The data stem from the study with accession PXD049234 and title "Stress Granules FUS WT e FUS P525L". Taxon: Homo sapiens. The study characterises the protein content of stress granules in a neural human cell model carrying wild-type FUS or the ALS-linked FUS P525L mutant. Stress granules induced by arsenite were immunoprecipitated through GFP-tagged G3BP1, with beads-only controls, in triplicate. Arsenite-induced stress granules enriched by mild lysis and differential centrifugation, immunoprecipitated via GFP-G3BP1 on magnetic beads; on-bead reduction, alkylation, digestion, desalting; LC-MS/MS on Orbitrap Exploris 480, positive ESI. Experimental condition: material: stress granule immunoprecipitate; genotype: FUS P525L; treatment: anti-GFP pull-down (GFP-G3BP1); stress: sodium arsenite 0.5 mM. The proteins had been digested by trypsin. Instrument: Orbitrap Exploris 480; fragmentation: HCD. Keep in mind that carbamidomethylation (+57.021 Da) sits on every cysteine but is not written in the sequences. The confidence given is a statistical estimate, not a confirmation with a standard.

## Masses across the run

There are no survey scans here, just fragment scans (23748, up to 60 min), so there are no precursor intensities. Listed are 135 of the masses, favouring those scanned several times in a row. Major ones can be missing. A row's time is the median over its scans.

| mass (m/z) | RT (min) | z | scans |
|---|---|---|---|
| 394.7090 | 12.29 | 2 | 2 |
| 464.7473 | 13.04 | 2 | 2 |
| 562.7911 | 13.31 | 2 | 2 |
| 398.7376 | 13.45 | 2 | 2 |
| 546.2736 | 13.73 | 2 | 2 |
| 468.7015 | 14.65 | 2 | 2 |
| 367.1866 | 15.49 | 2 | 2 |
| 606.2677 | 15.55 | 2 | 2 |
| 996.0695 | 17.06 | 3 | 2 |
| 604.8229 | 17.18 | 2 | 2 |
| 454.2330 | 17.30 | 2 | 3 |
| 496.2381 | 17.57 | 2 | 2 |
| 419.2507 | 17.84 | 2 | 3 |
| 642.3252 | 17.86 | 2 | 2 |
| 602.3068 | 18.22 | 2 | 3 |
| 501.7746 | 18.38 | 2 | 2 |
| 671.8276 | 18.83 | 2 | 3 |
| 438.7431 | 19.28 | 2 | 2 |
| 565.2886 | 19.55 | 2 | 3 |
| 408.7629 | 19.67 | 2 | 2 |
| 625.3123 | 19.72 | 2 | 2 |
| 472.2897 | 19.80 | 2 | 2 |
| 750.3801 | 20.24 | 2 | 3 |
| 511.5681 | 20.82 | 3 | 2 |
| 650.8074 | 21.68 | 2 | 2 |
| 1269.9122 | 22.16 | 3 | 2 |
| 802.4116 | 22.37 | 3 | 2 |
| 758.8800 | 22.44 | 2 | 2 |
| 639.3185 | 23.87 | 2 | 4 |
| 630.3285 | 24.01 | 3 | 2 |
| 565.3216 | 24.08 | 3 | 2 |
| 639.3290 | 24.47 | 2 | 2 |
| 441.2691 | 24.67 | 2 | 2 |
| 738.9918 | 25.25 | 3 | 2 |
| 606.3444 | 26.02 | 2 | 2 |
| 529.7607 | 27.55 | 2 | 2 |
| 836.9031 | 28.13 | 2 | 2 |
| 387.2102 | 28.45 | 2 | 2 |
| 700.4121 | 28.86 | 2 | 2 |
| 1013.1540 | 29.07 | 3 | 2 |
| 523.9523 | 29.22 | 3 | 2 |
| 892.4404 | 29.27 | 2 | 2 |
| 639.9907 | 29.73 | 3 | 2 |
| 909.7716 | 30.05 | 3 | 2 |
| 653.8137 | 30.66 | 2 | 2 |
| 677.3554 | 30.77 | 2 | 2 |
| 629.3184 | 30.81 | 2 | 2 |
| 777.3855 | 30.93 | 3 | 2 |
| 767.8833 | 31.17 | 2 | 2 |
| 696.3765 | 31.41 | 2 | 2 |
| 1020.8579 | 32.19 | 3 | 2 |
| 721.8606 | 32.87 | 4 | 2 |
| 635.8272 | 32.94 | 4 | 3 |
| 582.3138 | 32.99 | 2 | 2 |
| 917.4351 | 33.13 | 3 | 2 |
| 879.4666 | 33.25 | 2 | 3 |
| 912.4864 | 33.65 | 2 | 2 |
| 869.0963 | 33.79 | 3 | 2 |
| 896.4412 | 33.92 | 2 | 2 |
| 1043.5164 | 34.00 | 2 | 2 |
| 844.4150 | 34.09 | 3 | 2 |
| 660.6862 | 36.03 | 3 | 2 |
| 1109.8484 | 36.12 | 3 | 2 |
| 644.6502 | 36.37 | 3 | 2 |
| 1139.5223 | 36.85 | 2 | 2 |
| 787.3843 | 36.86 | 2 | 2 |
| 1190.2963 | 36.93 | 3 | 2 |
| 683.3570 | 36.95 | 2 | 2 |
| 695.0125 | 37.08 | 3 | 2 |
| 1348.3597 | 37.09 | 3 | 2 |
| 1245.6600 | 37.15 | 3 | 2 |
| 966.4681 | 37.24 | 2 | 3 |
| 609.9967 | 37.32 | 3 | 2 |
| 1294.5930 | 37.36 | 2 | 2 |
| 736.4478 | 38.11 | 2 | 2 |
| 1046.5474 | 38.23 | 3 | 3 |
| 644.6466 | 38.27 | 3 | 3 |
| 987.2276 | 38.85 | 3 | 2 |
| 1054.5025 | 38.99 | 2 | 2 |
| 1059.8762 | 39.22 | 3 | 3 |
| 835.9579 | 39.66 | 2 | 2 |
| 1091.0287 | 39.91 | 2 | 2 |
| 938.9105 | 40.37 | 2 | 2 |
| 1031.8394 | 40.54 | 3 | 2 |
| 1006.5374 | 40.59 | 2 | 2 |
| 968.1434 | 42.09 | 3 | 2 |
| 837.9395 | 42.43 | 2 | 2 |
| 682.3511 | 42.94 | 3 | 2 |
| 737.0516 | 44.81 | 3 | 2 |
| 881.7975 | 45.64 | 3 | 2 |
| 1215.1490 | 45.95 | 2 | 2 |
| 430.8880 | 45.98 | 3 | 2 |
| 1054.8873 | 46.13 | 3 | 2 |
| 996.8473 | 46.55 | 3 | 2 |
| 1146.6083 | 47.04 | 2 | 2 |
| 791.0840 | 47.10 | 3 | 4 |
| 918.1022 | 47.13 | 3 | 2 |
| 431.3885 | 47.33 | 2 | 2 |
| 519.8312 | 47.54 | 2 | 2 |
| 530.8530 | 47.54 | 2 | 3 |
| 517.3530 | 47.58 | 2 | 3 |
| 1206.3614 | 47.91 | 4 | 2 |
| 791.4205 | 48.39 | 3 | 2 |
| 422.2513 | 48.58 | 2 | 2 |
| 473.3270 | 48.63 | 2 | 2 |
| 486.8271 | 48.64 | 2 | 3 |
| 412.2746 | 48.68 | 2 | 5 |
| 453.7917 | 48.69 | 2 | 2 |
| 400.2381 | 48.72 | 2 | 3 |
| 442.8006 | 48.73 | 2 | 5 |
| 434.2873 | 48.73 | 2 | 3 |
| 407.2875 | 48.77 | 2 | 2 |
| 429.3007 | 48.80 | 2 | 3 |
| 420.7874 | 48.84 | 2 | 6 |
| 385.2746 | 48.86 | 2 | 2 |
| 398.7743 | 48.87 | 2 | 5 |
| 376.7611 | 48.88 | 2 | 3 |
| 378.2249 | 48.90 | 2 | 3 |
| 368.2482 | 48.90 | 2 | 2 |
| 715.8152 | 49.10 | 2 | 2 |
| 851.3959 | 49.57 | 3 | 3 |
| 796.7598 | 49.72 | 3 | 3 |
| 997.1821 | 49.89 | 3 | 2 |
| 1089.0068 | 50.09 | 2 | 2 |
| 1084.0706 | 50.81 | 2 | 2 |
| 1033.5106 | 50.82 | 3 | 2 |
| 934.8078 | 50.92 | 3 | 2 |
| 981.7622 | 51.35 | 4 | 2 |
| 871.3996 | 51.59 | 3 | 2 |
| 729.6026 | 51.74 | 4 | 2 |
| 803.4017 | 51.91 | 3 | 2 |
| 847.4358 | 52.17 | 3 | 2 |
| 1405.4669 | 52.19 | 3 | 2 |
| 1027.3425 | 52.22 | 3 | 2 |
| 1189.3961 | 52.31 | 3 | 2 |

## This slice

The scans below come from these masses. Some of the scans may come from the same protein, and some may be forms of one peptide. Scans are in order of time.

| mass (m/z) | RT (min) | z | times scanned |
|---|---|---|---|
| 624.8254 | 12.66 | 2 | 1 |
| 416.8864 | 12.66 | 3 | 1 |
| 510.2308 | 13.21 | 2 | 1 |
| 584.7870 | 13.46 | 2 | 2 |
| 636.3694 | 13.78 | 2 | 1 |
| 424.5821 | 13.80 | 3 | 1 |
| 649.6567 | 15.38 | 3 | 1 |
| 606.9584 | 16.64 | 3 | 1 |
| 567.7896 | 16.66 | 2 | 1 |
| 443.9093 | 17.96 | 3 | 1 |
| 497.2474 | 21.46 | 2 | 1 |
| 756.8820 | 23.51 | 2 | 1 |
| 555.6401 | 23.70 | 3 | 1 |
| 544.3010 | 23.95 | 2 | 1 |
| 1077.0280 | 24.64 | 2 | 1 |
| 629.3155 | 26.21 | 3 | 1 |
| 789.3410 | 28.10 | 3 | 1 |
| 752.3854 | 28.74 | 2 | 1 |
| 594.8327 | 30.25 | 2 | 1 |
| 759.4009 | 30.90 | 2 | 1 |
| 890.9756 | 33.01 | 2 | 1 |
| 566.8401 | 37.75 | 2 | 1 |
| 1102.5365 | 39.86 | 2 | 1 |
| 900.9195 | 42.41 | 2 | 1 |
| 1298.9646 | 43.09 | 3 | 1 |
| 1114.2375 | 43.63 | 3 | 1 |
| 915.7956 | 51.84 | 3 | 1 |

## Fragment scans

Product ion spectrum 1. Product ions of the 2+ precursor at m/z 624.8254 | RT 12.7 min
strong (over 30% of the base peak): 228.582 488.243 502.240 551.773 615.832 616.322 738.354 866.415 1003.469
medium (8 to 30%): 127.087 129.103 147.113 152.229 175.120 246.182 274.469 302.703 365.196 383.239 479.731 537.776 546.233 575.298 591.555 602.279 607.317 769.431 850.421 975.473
Explained peaks:
- 147.113: y1
- 246.182: y2
- 383.239: y3
- 850.421: y7
- 738.354: b6
- 866.415: b7
- 1003.469: b8
- 502.240: b8²⁺
- 551.773: b9²⁺
- 129.103: y1-H2O
- 975.473: a8
- 616.322: parent-NH3²⁺
- 365.196: int. QHV
Candidate: LREHSDQHVK
Est. probability: 0.99

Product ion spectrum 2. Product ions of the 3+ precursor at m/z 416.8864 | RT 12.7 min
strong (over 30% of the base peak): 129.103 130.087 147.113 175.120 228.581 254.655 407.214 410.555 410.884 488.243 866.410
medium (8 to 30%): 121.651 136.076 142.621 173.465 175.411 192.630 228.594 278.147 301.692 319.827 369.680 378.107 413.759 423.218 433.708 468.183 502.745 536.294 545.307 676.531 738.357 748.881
The same neutral mass as scan 1, at another charge and at about the same time. The peaks in common include scan 1's b6, b7 and y1.
Explained peaks:
- 147.113: y1
- 536.294: b4
- 738.357: b6
- 369.680: b6²⁺
- 866.410: b7
- 433.708: b7²⁺
- 129.103: y1-H2O
- 130.087: y1-NH3
- 410.884: parent-H2O³⁺
- 468.183: int. HSDQ
Candidate: LREHSDQHVK
Est. probability: 0.90

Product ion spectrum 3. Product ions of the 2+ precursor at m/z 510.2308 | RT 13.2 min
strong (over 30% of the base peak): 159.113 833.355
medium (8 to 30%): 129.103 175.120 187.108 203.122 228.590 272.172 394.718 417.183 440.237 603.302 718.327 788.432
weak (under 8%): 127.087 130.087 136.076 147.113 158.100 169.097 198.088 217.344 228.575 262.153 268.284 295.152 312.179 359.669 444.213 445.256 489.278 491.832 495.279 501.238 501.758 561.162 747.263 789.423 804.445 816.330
Explained peaks:
- 175.120: y1
- 312.179: y2
- 440.237: y3
- 603.302: y4
- 718.327: y5
- 359.669: y5²⁺
- 833.355: y6
- 417.183: y6²⁺
- 187.108: b2
- 295.152: y2-NH3
- 816.330: y6-NH3
- 169.097: b2-H2O
- 159.113: a2
- 136.076: Y immonium
Candidate: SVDDYQHR
Est. probability: 0.99

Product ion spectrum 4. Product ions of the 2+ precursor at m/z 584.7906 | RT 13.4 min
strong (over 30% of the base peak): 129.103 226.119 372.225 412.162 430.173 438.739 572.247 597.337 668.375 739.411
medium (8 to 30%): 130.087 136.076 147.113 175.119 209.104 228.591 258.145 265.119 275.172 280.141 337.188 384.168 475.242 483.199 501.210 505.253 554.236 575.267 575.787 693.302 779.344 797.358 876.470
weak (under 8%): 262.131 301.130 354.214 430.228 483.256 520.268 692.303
Explained peaks:
- 147.113: y1
- 275.172: y2
- 372.225: y3
- 597.337: y5
- 668.375: y6
- 739.411: y7
- 876.470: y8
- 438.739: y8²⁺
- 520.268: y9²⁺
- 430.173: b3
- 501.210: b4
- 572.247: b5
- 797.358: b7
- 129.103: y1-H2O
- 130.087: y1-NH3
- 258.145: y2-NH3
- 354.214: y3-H2O
- 483.256: y4-NH3
- 430.228: y8-NH3²⁺
- 412.162: b3-H2O
- 483.199: b4-H2O
- 554.236: b5-H2O
- 779.344: b7-H2O
- 265.119: a2
- 575.787: parent-H2O²⁺
- 209.104: int. HA
- 226.119: int. PQ
- 280.141: int. HAA
- 301.130: int. YH
- 136.076: Y immonium
Candidate: EYHAAPQPQK
Est. probability: 0.99

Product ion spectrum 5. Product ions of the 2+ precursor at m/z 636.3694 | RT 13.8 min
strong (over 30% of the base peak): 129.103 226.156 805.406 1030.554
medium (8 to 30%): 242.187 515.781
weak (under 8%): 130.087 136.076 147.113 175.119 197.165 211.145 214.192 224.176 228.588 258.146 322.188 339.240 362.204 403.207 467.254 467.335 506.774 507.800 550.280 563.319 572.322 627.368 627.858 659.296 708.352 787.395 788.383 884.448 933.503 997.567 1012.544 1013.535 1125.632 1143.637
Explained peaks:
- 147.113: y1
- 362.204: y3
- 550.280: y5
- 708.352: y7
- 805.406: y8
- 403.207: y8²⁺
- 933.503: y9
- 467.254: y9²⁺
- 1030.554: y10
- 515.781: y10²⁺
- 1143.637: y11
- 572.322: y11²⁺
- 242.187: b2
- 339.240: b3
- 467.335: b4
- 997.567: b10
- 1125.632: b11
- 563.319: b11²⁺
- 129.103: y1-H2O
- 130.087: y1-NH3
- 258.146: y2-NH3
- 787.395: y8-H2O
- 788.383: y8-NH3
- 1012.544: y10-H2O
- 1013.535: y10-NH3
- 506.774: y10-H2O²⁺
- 224.176: b2-H2O
- 214.192: a2
- 627.368: parent-H2O²⁺
- 627.858: parent-NH3²⁺
- 211.145: int. LP
- 226.156: int. PK
Candidate: KLPKPSATSSQK
Est. probability: 0.99

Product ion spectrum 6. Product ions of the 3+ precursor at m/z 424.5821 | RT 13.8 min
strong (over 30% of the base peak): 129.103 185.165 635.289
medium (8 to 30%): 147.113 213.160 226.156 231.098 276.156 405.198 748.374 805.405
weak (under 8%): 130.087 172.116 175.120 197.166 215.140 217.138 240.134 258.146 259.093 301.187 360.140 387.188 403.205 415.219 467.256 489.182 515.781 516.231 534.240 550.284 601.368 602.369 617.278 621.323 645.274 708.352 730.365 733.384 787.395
Same neutral mass as scan 5, in a different charge state and at about the same time. The peaks in common include scan 5's y1, y5, y7, y8, y8²⁺, y9²⁺ and y10²⁺.
Explained peaks:
- 147.113: y1
- 550.284: y5
- 621.323: y6
- 708.352: y7
- 805.405: y8
- 403.205: y8²⁺
- 467.256: y9²⁺
- 515.781: y10²⁺
- 129.103: y1-H2O
- 130.087: y1-NH3
- 258.146: y2-NH3
- 787.395: y8-H2O
Candidate: KLPKPSATSSQK
Est. probability: 0.90

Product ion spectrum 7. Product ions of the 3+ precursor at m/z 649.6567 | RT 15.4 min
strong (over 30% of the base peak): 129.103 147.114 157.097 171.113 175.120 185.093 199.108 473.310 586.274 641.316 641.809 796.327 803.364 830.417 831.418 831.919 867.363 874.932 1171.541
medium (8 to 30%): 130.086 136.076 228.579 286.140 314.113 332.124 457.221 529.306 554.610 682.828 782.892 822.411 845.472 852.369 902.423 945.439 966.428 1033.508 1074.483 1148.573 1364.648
Explained peaks:
- 147.114: y1
- 473.310: y4
- 845.472: y7
- 1148.573: y10
- 1364.648: y12
- 682.828: y12²⁺
- 782.892: y14²⁺
- 831.418: y15²⁺
- 554.610: y15³⁺
- 874.932: y16²⁺
- 199.108: b2
- 286.140: b3
- 129.103: y1-H2O
- 130.086: y1-NH3
- 822.411: y15-H2O²⁺
- 171.113: a2
- 831.919: y15²⁺ 13C
Candidate: TPSPSLSESSEDEKPTKK
Est. probability: 0.90

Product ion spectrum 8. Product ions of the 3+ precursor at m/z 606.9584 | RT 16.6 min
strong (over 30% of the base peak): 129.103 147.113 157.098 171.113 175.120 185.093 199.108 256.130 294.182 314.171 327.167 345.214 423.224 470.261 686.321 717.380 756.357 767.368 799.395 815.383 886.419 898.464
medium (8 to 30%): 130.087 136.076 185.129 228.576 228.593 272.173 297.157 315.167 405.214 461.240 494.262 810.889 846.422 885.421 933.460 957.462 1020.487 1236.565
Against scan 7, this peptide measures about 128.09 Da lighter. Recurring here: scan 7's b2 and y1. Shifted by that mass, divided by the ion's charge: that scan's y4 to 345.214 (y3 here), y7 to 717.380 (y6 here), y10 to 1020.487 (y9 here), y12 to 1236.565 (y11 here), y15²⁺ to 767.368 (y14²⁺ here).
Explained peaks:
- 147.113: y1
- 345.214: y3
- 717.380: y6
- 846.422: y7
- 933.460: y8
- 1020.487: y9
- 1236.565: y11
- 767.368: y14²⁺
- 810.889: y15²⁺
- 199.108: b2
- 886.419: b9
- 129.103: y1-H2O
- 130.087: y1-NH3
- 171.113: a2
Candidate: TPSPSLSESSEDEKPTK
Est. probability: 0.99

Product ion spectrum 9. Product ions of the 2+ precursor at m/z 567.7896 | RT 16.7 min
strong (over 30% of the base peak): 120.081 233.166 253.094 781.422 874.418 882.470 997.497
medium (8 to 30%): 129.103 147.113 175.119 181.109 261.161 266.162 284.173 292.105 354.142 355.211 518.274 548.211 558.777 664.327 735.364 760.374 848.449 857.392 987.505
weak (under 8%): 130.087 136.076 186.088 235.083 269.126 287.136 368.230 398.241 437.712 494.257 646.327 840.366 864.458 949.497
Explained peaks:
- 147.113: y1
- 284.173: y2
- 355.211: y3
- 518.274: y4
- 646.327: y5
- 760.374: y6
- 874.418: y7
- 437.712: y7²⁺
- 987.505: y8
- 494.257: y8²⁺
- 261.161: b2
- 129.103: y1-H2O
- 130.087: y1-NH3
- 266.162: y2-H2O
- 857.392: y7-NH3
- 233.166: a2
- 120.081: F immonium
- 136.076: Y immonium
Candidate: FLNNQYAHK
Est. probability: 0.99

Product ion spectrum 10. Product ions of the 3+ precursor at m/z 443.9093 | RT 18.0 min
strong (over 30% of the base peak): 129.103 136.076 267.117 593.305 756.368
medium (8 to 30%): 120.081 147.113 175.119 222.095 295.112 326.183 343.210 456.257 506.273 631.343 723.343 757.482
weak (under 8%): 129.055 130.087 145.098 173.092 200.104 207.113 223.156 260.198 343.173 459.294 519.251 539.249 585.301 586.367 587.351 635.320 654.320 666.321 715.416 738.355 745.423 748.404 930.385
Explained peaks:
- 147.113: y1
- 260.198: y2
- 459.294: y4
- 587.351: y5
- 745.423: y7
- 343.173: b3
- 456.257: b4
- 585.301: b5
- 129.103: y1-H2O
- 130.087: y1-NH3
- 654.320: b6-H2O
Candidate: RGELESAQAQIK
Est. probability: 0.90
Likely interfering peptide: MYSYPAR [z=2] - y1 175.119, b2 295.112, y3 343.210, y4 506.273, y5 593.305, y6 756.368

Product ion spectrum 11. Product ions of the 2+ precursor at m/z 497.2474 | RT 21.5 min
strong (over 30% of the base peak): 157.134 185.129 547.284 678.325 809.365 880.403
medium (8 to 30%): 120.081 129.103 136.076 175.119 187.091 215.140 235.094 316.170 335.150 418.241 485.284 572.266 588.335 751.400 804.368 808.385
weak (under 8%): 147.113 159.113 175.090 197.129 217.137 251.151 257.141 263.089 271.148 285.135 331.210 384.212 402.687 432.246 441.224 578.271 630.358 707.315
Explained peaks:
- 175.119: y1
- 331.210: y3
- 418.241: y4
- 547.284: y5
- 678.325: y6
- 809.365: y7
- 880.403: y8
- 185.129: b2
- 316.170: b3
- 157.134: a2
- 235.094: int. MM-CO
- 263.089: int. MM
Candidate: LAMMESGVR
Est. probability: 0.99
Likely interfering peptide: HFVGMLPEKDCR [z=3] - b2 285.135, y2 335.150, b4 441.224, b5 572.266, y4 578.271, y5 707.315, y6 804.368

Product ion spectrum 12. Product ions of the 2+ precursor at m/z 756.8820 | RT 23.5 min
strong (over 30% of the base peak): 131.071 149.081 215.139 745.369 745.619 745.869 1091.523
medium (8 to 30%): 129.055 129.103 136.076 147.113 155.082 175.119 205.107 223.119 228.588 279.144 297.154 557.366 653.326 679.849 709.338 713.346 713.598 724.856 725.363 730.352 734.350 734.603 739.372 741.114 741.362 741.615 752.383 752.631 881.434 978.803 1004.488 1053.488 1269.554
Explained peaks:
- 175.119: y1
- 1004.488: y10
- 1091.523: y11
- 679.849: y14²⁺
- 155.082: b2
Candidate: PGPGLSSQTAGAAGWR
Est. probability: 0.80

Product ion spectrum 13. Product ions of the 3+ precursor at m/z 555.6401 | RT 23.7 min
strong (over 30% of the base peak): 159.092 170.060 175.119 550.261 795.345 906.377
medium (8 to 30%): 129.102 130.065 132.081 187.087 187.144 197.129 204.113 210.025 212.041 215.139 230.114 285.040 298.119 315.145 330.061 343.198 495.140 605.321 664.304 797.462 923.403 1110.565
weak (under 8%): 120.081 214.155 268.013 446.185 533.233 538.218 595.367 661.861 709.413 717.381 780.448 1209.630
Explained peaks:
- 175.119: y1
- 595.367: y5
- 709.413: y6
- 780.448: y7
- 1110.565: y10
- 1209.630: y11
- 605.321: y11²⁺
- 661.861: y12²⁺
- 215.139: b2
- 343.198: b3
- 717.381: y13-NH3²⁺
- 197.129: b2-H2O
- 187.144: a2
Candidate: ITQLVSDQANHVLAR
Est. probability: 0.99
Likely interfering peptide: WQMNPYDR [z=2] - b2 315.145, b3 446.185, y4 550.261, y5 664.304, y6 795.345, y7 923.403

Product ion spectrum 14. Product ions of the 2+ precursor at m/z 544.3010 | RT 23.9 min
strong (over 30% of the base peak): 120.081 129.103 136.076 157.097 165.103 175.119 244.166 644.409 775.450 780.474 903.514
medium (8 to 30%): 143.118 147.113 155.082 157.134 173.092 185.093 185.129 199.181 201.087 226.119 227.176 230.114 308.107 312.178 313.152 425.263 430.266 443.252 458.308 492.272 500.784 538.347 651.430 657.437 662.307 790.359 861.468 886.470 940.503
Explained peaks:
- 175.119: y1
- 458.308: y4
- 644.409: y6
- 775.450: y7
- 903.514: y8
- 500.784: y9²⁺
- 185.093: b2
- 313.152: b3
- 443.252: y8-H2O²⁺
- 492.272: y9-NH3²⁺
- 157.097: a2
- 157.134: int. AI-CO
- 185.129: int. AI
- 226.119: int. PQ
Candidate: SPQMVSAIVR
Est. probability: 0.99

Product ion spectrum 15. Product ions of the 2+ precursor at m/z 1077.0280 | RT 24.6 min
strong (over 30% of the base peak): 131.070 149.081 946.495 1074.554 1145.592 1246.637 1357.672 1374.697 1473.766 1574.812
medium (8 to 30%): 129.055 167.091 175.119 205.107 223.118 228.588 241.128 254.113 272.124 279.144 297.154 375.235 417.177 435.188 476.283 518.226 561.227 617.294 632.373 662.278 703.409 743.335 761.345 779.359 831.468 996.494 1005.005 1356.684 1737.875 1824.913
Explained peaks:
- 175.119: y1
- 375.235: y3
- 476.283: y4
- 632.373: y6
- 703.409: y7
- 831.468: y8
- 946.495: y9
- 1074.554: y10
- 1145.592: y11
- 1246.637: y12
- 1374.697: y13
- 1473.766: y14
- 1574.812: y15
- 1737.875: y16
- 1824.913: y17
- 1005.005: y19²⁺
- 779.359: b8
- 1356.684: y13-H2O
- 1357.672: y13-NH3
- 996.494: y19-NH3²⁺
- 561.227: b6-H2O
- 662.278: b7-H2O
- 761.345: b8-H2O
- 254.113: int. SPS-H2O
- 272.124: int. SPS
- 435.188: int. PSSY
Candidate: GSPSSYTVQTAQDQAGVTSIR
Est. probability: 0.99

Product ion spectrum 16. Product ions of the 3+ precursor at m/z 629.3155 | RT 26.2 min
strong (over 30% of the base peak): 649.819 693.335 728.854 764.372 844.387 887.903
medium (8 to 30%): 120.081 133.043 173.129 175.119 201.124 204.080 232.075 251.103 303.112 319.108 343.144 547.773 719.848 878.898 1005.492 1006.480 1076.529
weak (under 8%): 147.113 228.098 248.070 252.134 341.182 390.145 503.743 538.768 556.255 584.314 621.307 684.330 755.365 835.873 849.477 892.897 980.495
Explained peaks:
- 147.113: y1
- 584.314: y10²⁺
- 252.134: y4-NH3²⁺
Candidate: ESTQTTAPHNIVSLMEK
Est. probability: 0.60

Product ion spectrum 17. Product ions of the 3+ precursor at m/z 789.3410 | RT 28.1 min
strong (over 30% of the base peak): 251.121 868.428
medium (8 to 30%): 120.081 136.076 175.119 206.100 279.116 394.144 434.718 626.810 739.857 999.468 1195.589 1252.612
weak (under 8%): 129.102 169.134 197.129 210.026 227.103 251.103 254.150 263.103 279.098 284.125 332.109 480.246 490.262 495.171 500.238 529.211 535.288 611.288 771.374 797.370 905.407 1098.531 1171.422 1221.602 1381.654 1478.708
Explained peaks:
- 175.119: y1
- 490.262: y4
- 771.374: y7
- 868.428: y8
- 434.718: y8²⁺
- 999.468: y9
- 500.238: y9²⁺
- 1098.531: y10
- 1195.589: y11
- 1252.612: y12
- 626.810: y12²⁺
- 1381.654: y13
- 1478.708: y14
- 739.857: y14²⁺
- 797.370: y15²⁺
- 905.407: y17²⁺
- 279.116: b2
- 394.144: b3
- 1171.422: b10
- 251.121: a2
- 169.134: int. PV-CO
- 197.129: int. PV
- 227.103: int. PE
- 251.103: int. DY-CO
- 254.150: int. GPV
- 263.103: int. FD
- 279.098: int. DY
- 284.125: int. PEG
- 332.109: int. TDD
- 480.246: int. PEGPV
- 495.171: int. DYTD
- 611.288: int. PEGPVM
- 120.081: F immonium
- 136.076: Y immonium
Candidate: MFDYTDDPEGPVMPGSHSVER
Est. probability: 0.99

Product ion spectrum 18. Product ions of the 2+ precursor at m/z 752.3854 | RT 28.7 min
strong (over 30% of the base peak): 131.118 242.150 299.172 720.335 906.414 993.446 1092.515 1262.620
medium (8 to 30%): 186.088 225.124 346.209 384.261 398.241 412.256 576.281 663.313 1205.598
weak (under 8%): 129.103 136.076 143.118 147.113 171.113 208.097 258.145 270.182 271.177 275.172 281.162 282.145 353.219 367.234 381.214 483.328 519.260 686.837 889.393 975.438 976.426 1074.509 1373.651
Explained peaks:
- 147.113: y1
- 275.172: y2
- 906.414: y8
- 1262.620: y11
- 242.150: b2
- 129.103: y1-H2O
- 258.145: y2-NH3
- 889.393: y8-NH3
- 1373.651: y12-NH3
- 686.837: y12-H2O²⁺
- 225.124: b2-NH3
Candidate: LQEKVESAQSEQK
Est. probability: 0.80

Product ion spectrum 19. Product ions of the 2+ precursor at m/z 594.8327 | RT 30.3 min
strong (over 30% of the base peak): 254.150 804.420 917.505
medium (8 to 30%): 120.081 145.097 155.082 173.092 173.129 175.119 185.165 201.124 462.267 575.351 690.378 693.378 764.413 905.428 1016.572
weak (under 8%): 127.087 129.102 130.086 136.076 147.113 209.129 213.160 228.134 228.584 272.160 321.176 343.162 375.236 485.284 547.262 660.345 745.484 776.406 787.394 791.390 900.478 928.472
Explained peaks:
- 175.119: y1
- 375.236: y3
- 462.267: y4
- 575.351: y5
- 690.378: y6
- 804.420: y7
- 917.505: y8
- 1016.572: y9
- 173.092: b2
- 272.160: b3
- 787.394: y7-NH3
- 900.478: y8-NH3
- 155.082: b2-H2O
- 254.150: b3-H2O
- 145.097: a2
- 173.129: int. TV-CO
- 185.165: int. VL-CO
- 201.124: int. TV
- 213.160: int. VL
- 228.134: int. LN
- 343.162: int. LND
Candidate: ATVLNDLSSLR
Est. probability: 0.99

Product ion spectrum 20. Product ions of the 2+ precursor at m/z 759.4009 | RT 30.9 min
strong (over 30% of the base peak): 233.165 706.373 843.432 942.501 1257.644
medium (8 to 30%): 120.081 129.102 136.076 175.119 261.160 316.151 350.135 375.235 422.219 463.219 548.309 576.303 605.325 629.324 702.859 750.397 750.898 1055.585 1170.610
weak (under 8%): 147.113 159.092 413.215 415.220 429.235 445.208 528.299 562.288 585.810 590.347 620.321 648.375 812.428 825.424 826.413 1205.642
Explained peaks:
- 175.119: y1
- 375.235: y3
- 605.325: y5
- 706.373: y6
- 843.432: y7
- 422.219: y7²⁺
- 942.501: y8
- 1055.585: y9
- 528.299: y9²⁺
- 1170.610: y10
- 585.810: y10²⁺
- 1257.644: y11
- 629.324: y11²⁺
- 702.859: y12²⁺
- 261.160: b2
- 463.219: b4
- 576.303: b5
- 812.428: b7
- 825.424: y7-H2O
- 826.413: y7-NH3
- 413.215: y7-H2O²⁺
- 620.321: y11-H2O²⁺
- 445.208: b4-H2O
- 233.165: a2
- 548.309: a5
- 750.397: parent-H2O²⁺
- 316.151: int. SDL
- 350.135: int. FSD
- 415.220: int. SDLV
- 120.081: F immonium
- 750.898: parent-H2O²⁺ 13C
Candidate: LFSDLVHTTESLR
Est. probability: 0.99

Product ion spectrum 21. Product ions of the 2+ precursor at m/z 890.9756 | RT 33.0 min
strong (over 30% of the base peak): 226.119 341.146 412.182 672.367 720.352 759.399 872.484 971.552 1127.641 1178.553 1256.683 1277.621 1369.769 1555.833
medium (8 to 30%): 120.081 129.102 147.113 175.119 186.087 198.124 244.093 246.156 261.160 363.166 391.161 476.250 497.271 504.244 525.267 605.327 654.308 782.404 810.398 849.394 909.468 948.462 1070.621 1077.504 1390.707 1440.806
Explained peaks: -
Candidate: unassigned

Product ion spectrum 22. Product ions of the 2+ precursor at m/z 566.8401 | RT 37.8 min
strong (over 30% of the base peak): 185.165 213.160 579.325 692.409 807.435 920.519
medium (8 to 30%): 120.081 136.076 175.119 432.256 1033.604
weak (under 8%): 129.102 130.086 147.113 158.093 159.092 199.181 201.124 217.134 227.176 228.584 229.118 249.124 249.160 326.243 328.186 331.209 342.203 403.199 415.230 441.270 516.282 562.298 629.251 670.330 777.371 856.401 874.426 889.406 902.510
Explained peaks:
- 175.119: y1
- 331.209: y3
- 432.256: y4
- 579.325: y5
- 692.409: y6
- 807.435: y7
- 920.519: y8
- 1033.604: y9
- 213.160: b2
- 326.243: b3
- 441.270: b4
- 158.093: y1-NH3
- 415.230: y4-NH3
- 562.298: y5-NH3
- 902.510: y8-H2O
- 185.165: a2
- 199.181: int. LL-CO
- 201.124: int. LD-CO
- 227.176: int. LL
- 229.118: int. LD
- 249.124: int. FT
- 342.203: int. LLD
- 120.081: F immonium
Candidate: VLLDIFTGVR
Est. probability: 0.99

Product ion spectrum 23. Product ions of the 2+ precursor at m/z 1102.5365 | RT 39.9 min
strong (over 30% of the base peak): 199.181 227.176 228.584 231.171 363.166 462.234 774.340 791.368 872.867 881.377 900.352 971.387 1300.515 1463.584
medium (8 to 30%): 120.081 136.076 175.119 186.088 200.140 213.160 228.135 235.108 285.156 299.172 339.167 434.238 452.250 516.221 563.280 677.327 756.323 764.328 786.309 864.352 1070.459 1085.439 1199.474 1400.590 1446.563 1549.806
Explained peaks:
- 231.171: y2
- 235.108: b2
- 363.166: b3
- 462.234: b4
- 563.280: b5
- 677.327: b6
- 791.368: b7
- 1463.584: b13
- 213.160: y2-H2O
- 774.340: b7-NH3
- 1446.563: b13-NH3
- 434.238: a4
- 285.156: int. NAV
- 299.172: int. AQV
- 136.076: Y immonium
Candidate: YAQVTNNPENDGCINAVLLV
Est. probability: 0.90

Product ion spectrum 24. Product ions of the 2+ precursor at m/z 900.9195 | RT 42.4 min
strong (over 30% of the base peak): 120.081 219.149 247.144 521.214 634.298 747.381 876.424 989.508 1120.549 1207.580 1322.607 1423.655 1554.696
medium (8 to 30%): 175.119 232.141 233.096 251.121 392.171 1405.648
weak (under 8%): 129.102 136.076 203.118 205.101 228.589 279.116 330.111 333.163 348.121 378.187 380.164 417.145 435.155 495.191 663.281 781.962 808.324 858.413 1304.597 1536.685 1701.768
Explained peaks:
- 175.119: y1
- 232.141: y2
- 392.171: y3
- 521.214: y4
- 634.298: y5
- 747.381: y6
- 876.424: y7
- 989.508: y8
- 1120.549: y9
- 1207.580: y10
- 1322.607: y11
- 1423.655: y12
- 1554.696: y13
- 1701.768: y14
- 247.144: b2
- 378.187: b3
- 858.413: y7-H2O
- 1304.597: y11-H2O
- 1405.648: y12-H2O
- 1536.685: y13-H2O
- 663.281: b6-H2O
- 219.149: a2
- 205.101: int. MT-CO
- 233.096: int. MT
- 251.121: int. FM-CO
- 279.116: int. FM
- 330.111: int. MTD-H2O
- 348.121: int. MTD
- 380.164: int. FMT
- 435.155: int. MTDS
- 495.191: int. FMTD
- 120.081: F immonium
Candidate: VFMTDSMLELLECGR
Est. probability: 0.99

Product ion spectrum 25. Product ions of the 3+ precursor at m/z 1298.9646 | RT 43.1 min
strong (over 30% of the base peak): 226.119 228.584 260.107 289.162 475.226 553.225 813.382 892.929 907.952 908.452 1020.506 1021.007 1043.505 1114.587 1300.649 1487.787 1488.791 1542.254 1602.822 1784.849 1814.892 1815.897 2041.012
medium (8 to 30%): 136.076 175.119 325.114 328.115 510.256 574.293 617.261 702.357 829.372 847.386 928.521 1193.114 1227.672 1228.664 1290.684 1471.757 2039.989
Explained peaks:
- 175.119: y1
- 289.162: y2
- 475.226: y4
- 574.293: y5
- 702.357: y6
- 928.521: y8
- 1114.587: y10
- 1227.672: y11
- 1487.787: y13
- 1602.822: y14
- 1814.892: y16
- 907.952: y16²⁺
- 2039.989: y18
- 1020.506: y18²⁺
- 260.107: b2
- 617.261: b5
- 813.382: b7
- 328.115: int. PDD
- 510.256: int. PPSEV
- 553.225: int. PQPDD
- 136.076: Y immonium
- 908.452: y16²⁺ 13C
- 1021.007: y18²⁺ 13C
- 1488.791: y13 13C
- 1815.897: y16 13C
Candidate: MQIDEPVPPSEVSSYPVPQPDDPYIADLLQVADNR
Est. probability: 0.90

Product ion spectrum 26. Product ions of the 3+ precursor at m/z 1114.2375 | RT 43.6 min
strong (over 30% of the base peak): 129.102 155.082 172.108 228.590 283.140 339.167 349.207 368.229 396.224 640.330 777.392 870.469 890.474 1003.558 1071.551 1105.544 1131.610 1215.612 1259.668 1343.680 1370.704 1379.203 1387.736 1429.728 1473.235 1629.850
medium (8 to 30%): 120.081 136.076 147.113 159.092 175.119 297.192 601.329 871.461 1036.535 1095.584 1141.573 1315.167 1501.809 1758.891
Explained peaks:
- 147.113: y1
- 349.207: y3
- 640.330: y5
- 777.392: y6
- 890.474: y7
- 1003.558: y8
- 1131.610: y9
- 1259.668: y10
- 1387.736: y11
- 1629.850: y13
- 1758.891: y14
- 1036.535: y17²⁺
- 1315.167: y22²⁺
- 1343.680: y23²⁺
- 1379.203: y24²⁺
- 1429.728: y25²⁺
- 1473.235: y26²⁺
- 1071.551: y29³⁺
- 283.140: b4
- 396.224: b5
- 129.102: y1-H2O
- 1370.704: y11-NH3
- 368.229: a5
- 155.082: int. GP
- 136.076: Y immonium
Candidate: AGPGLSTAGSLDLEAELEEIQQQLLHYQTTK
Est. probability: 0.99

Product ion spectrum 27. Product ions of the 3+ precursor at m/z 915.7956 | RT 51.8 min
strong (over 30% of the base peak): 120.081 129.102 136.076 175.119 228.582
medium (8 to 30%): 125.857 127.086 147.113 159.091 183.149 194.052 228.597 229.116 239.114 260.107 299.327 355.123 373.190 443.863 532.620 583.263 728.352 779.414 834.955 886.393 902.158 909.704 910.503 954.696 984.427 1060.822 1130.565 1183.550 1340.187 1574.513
Explained peaks: -
Candidate: not identified

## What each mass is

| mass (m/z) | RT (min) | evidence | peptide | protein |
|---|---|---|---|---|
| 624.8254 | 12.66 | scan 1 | LREHSDQHVK | CEP135 |
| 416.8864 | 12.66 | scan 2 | LREHSDQHVK | CEP135 |
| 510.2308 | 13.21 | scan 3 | SVDDYQHR | CEP135 |
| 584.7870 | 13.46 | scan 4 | EYHAAPQPQK | MYO19 |
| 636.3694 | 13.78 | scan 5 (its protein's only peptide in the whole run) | KLPKPSATSSQK | ODF2 (rests on one peptide) |
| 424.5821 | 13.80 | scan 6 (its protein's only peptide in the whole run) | KLPKPSATSSQK | ODF2 (rests on one peptide) |
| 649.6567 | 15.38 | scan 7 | TPSPSLSESSEDEKPTKK | RBMX2 |
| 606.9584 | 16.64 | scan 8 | TPSPSLSESSEDEKPTK | RBMX2 |
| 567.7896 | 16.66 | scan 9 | FLNNQYAHK | CEP135 |
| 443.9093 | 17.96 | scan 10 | RGELESAQAQIK | CEP135 |
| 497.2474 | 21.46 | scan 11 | LAMMESGVR | CEP135 |
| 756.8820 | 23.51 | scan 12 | PGPGLSSQTAGAAGWR (uncertain) | COIL, if the peptide is right |
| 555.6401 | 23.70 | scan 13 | ITQLVSDQANHVLAR | KIF21A |
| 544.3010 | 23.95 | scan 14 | SPQMVSAIVR | CTNNB1 |
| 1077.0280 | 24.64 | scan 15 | GSPSSYTVQTAQDQAGVTSIR | MYO19 |
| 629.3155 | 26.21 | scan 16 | ESTQTTAPHNIVSLMEK (uncertain) | CEP135, if the peptide is right |
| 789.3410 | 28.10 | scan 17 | MFDYTDDPEGPVMPGSHSVER | NCBP1 |
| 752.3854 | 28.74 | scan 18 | LQEKVESAQSEQK (uncertain) | NCBP1, if the peptide is right |
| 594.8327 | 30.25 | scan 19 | ATVLNDLSSLR | CEP135 |
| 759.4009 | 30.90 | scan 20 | LFSDLVHTTESLR | CEP135 |
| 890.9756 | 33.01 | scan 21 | unknown | - |
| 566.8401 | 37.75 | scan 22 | VLLDIFTGVR | LIG3 |
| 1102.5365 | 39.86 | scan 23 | YAQVTNNPENDGCINAVLLV | NSA2 |
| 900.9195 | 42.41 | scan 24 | VFMTDSMLELLECGR | MYO19 |
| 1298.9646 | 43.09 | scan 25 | MQIDEPVPPSEVSSYPVPQPDDPYIADLLQVADNR | CEP135 |
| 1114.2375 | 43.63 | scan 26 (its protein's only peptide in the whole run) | AGPGLSTAGSLDLEAELEEIQQQLLHYQTTK | SFI1 (rests on one peptide) |
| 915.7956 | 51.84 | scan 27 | unknown | - |

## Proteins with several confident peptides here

- Scans 1, 2, 3, 9, 10, 11, 19, 20 and 25: 8 peptides of Centrosomal protein of 135 kDa (CEP135, Q66GS9). These scans cover residues 36-48, 92-101, 119-127, 171-205, 220-228, 679-686, 691-702 and 968-978 of its 1140 residues. Scan 16 may belong here too.
- Scans 4, 15 and 24: 3 peptides of Unconventional myosin-XIX (MYO19, Q96H55). These scans cover residues 92-101, 743-757 and 895-915 of its 970 residues.
- Scans 7 and 8: 2 peptides of RNA-binding motif protein, X-linked 2 (RBMX2, Q9Y388). These scans cover residues 140-157 of its 322 residues.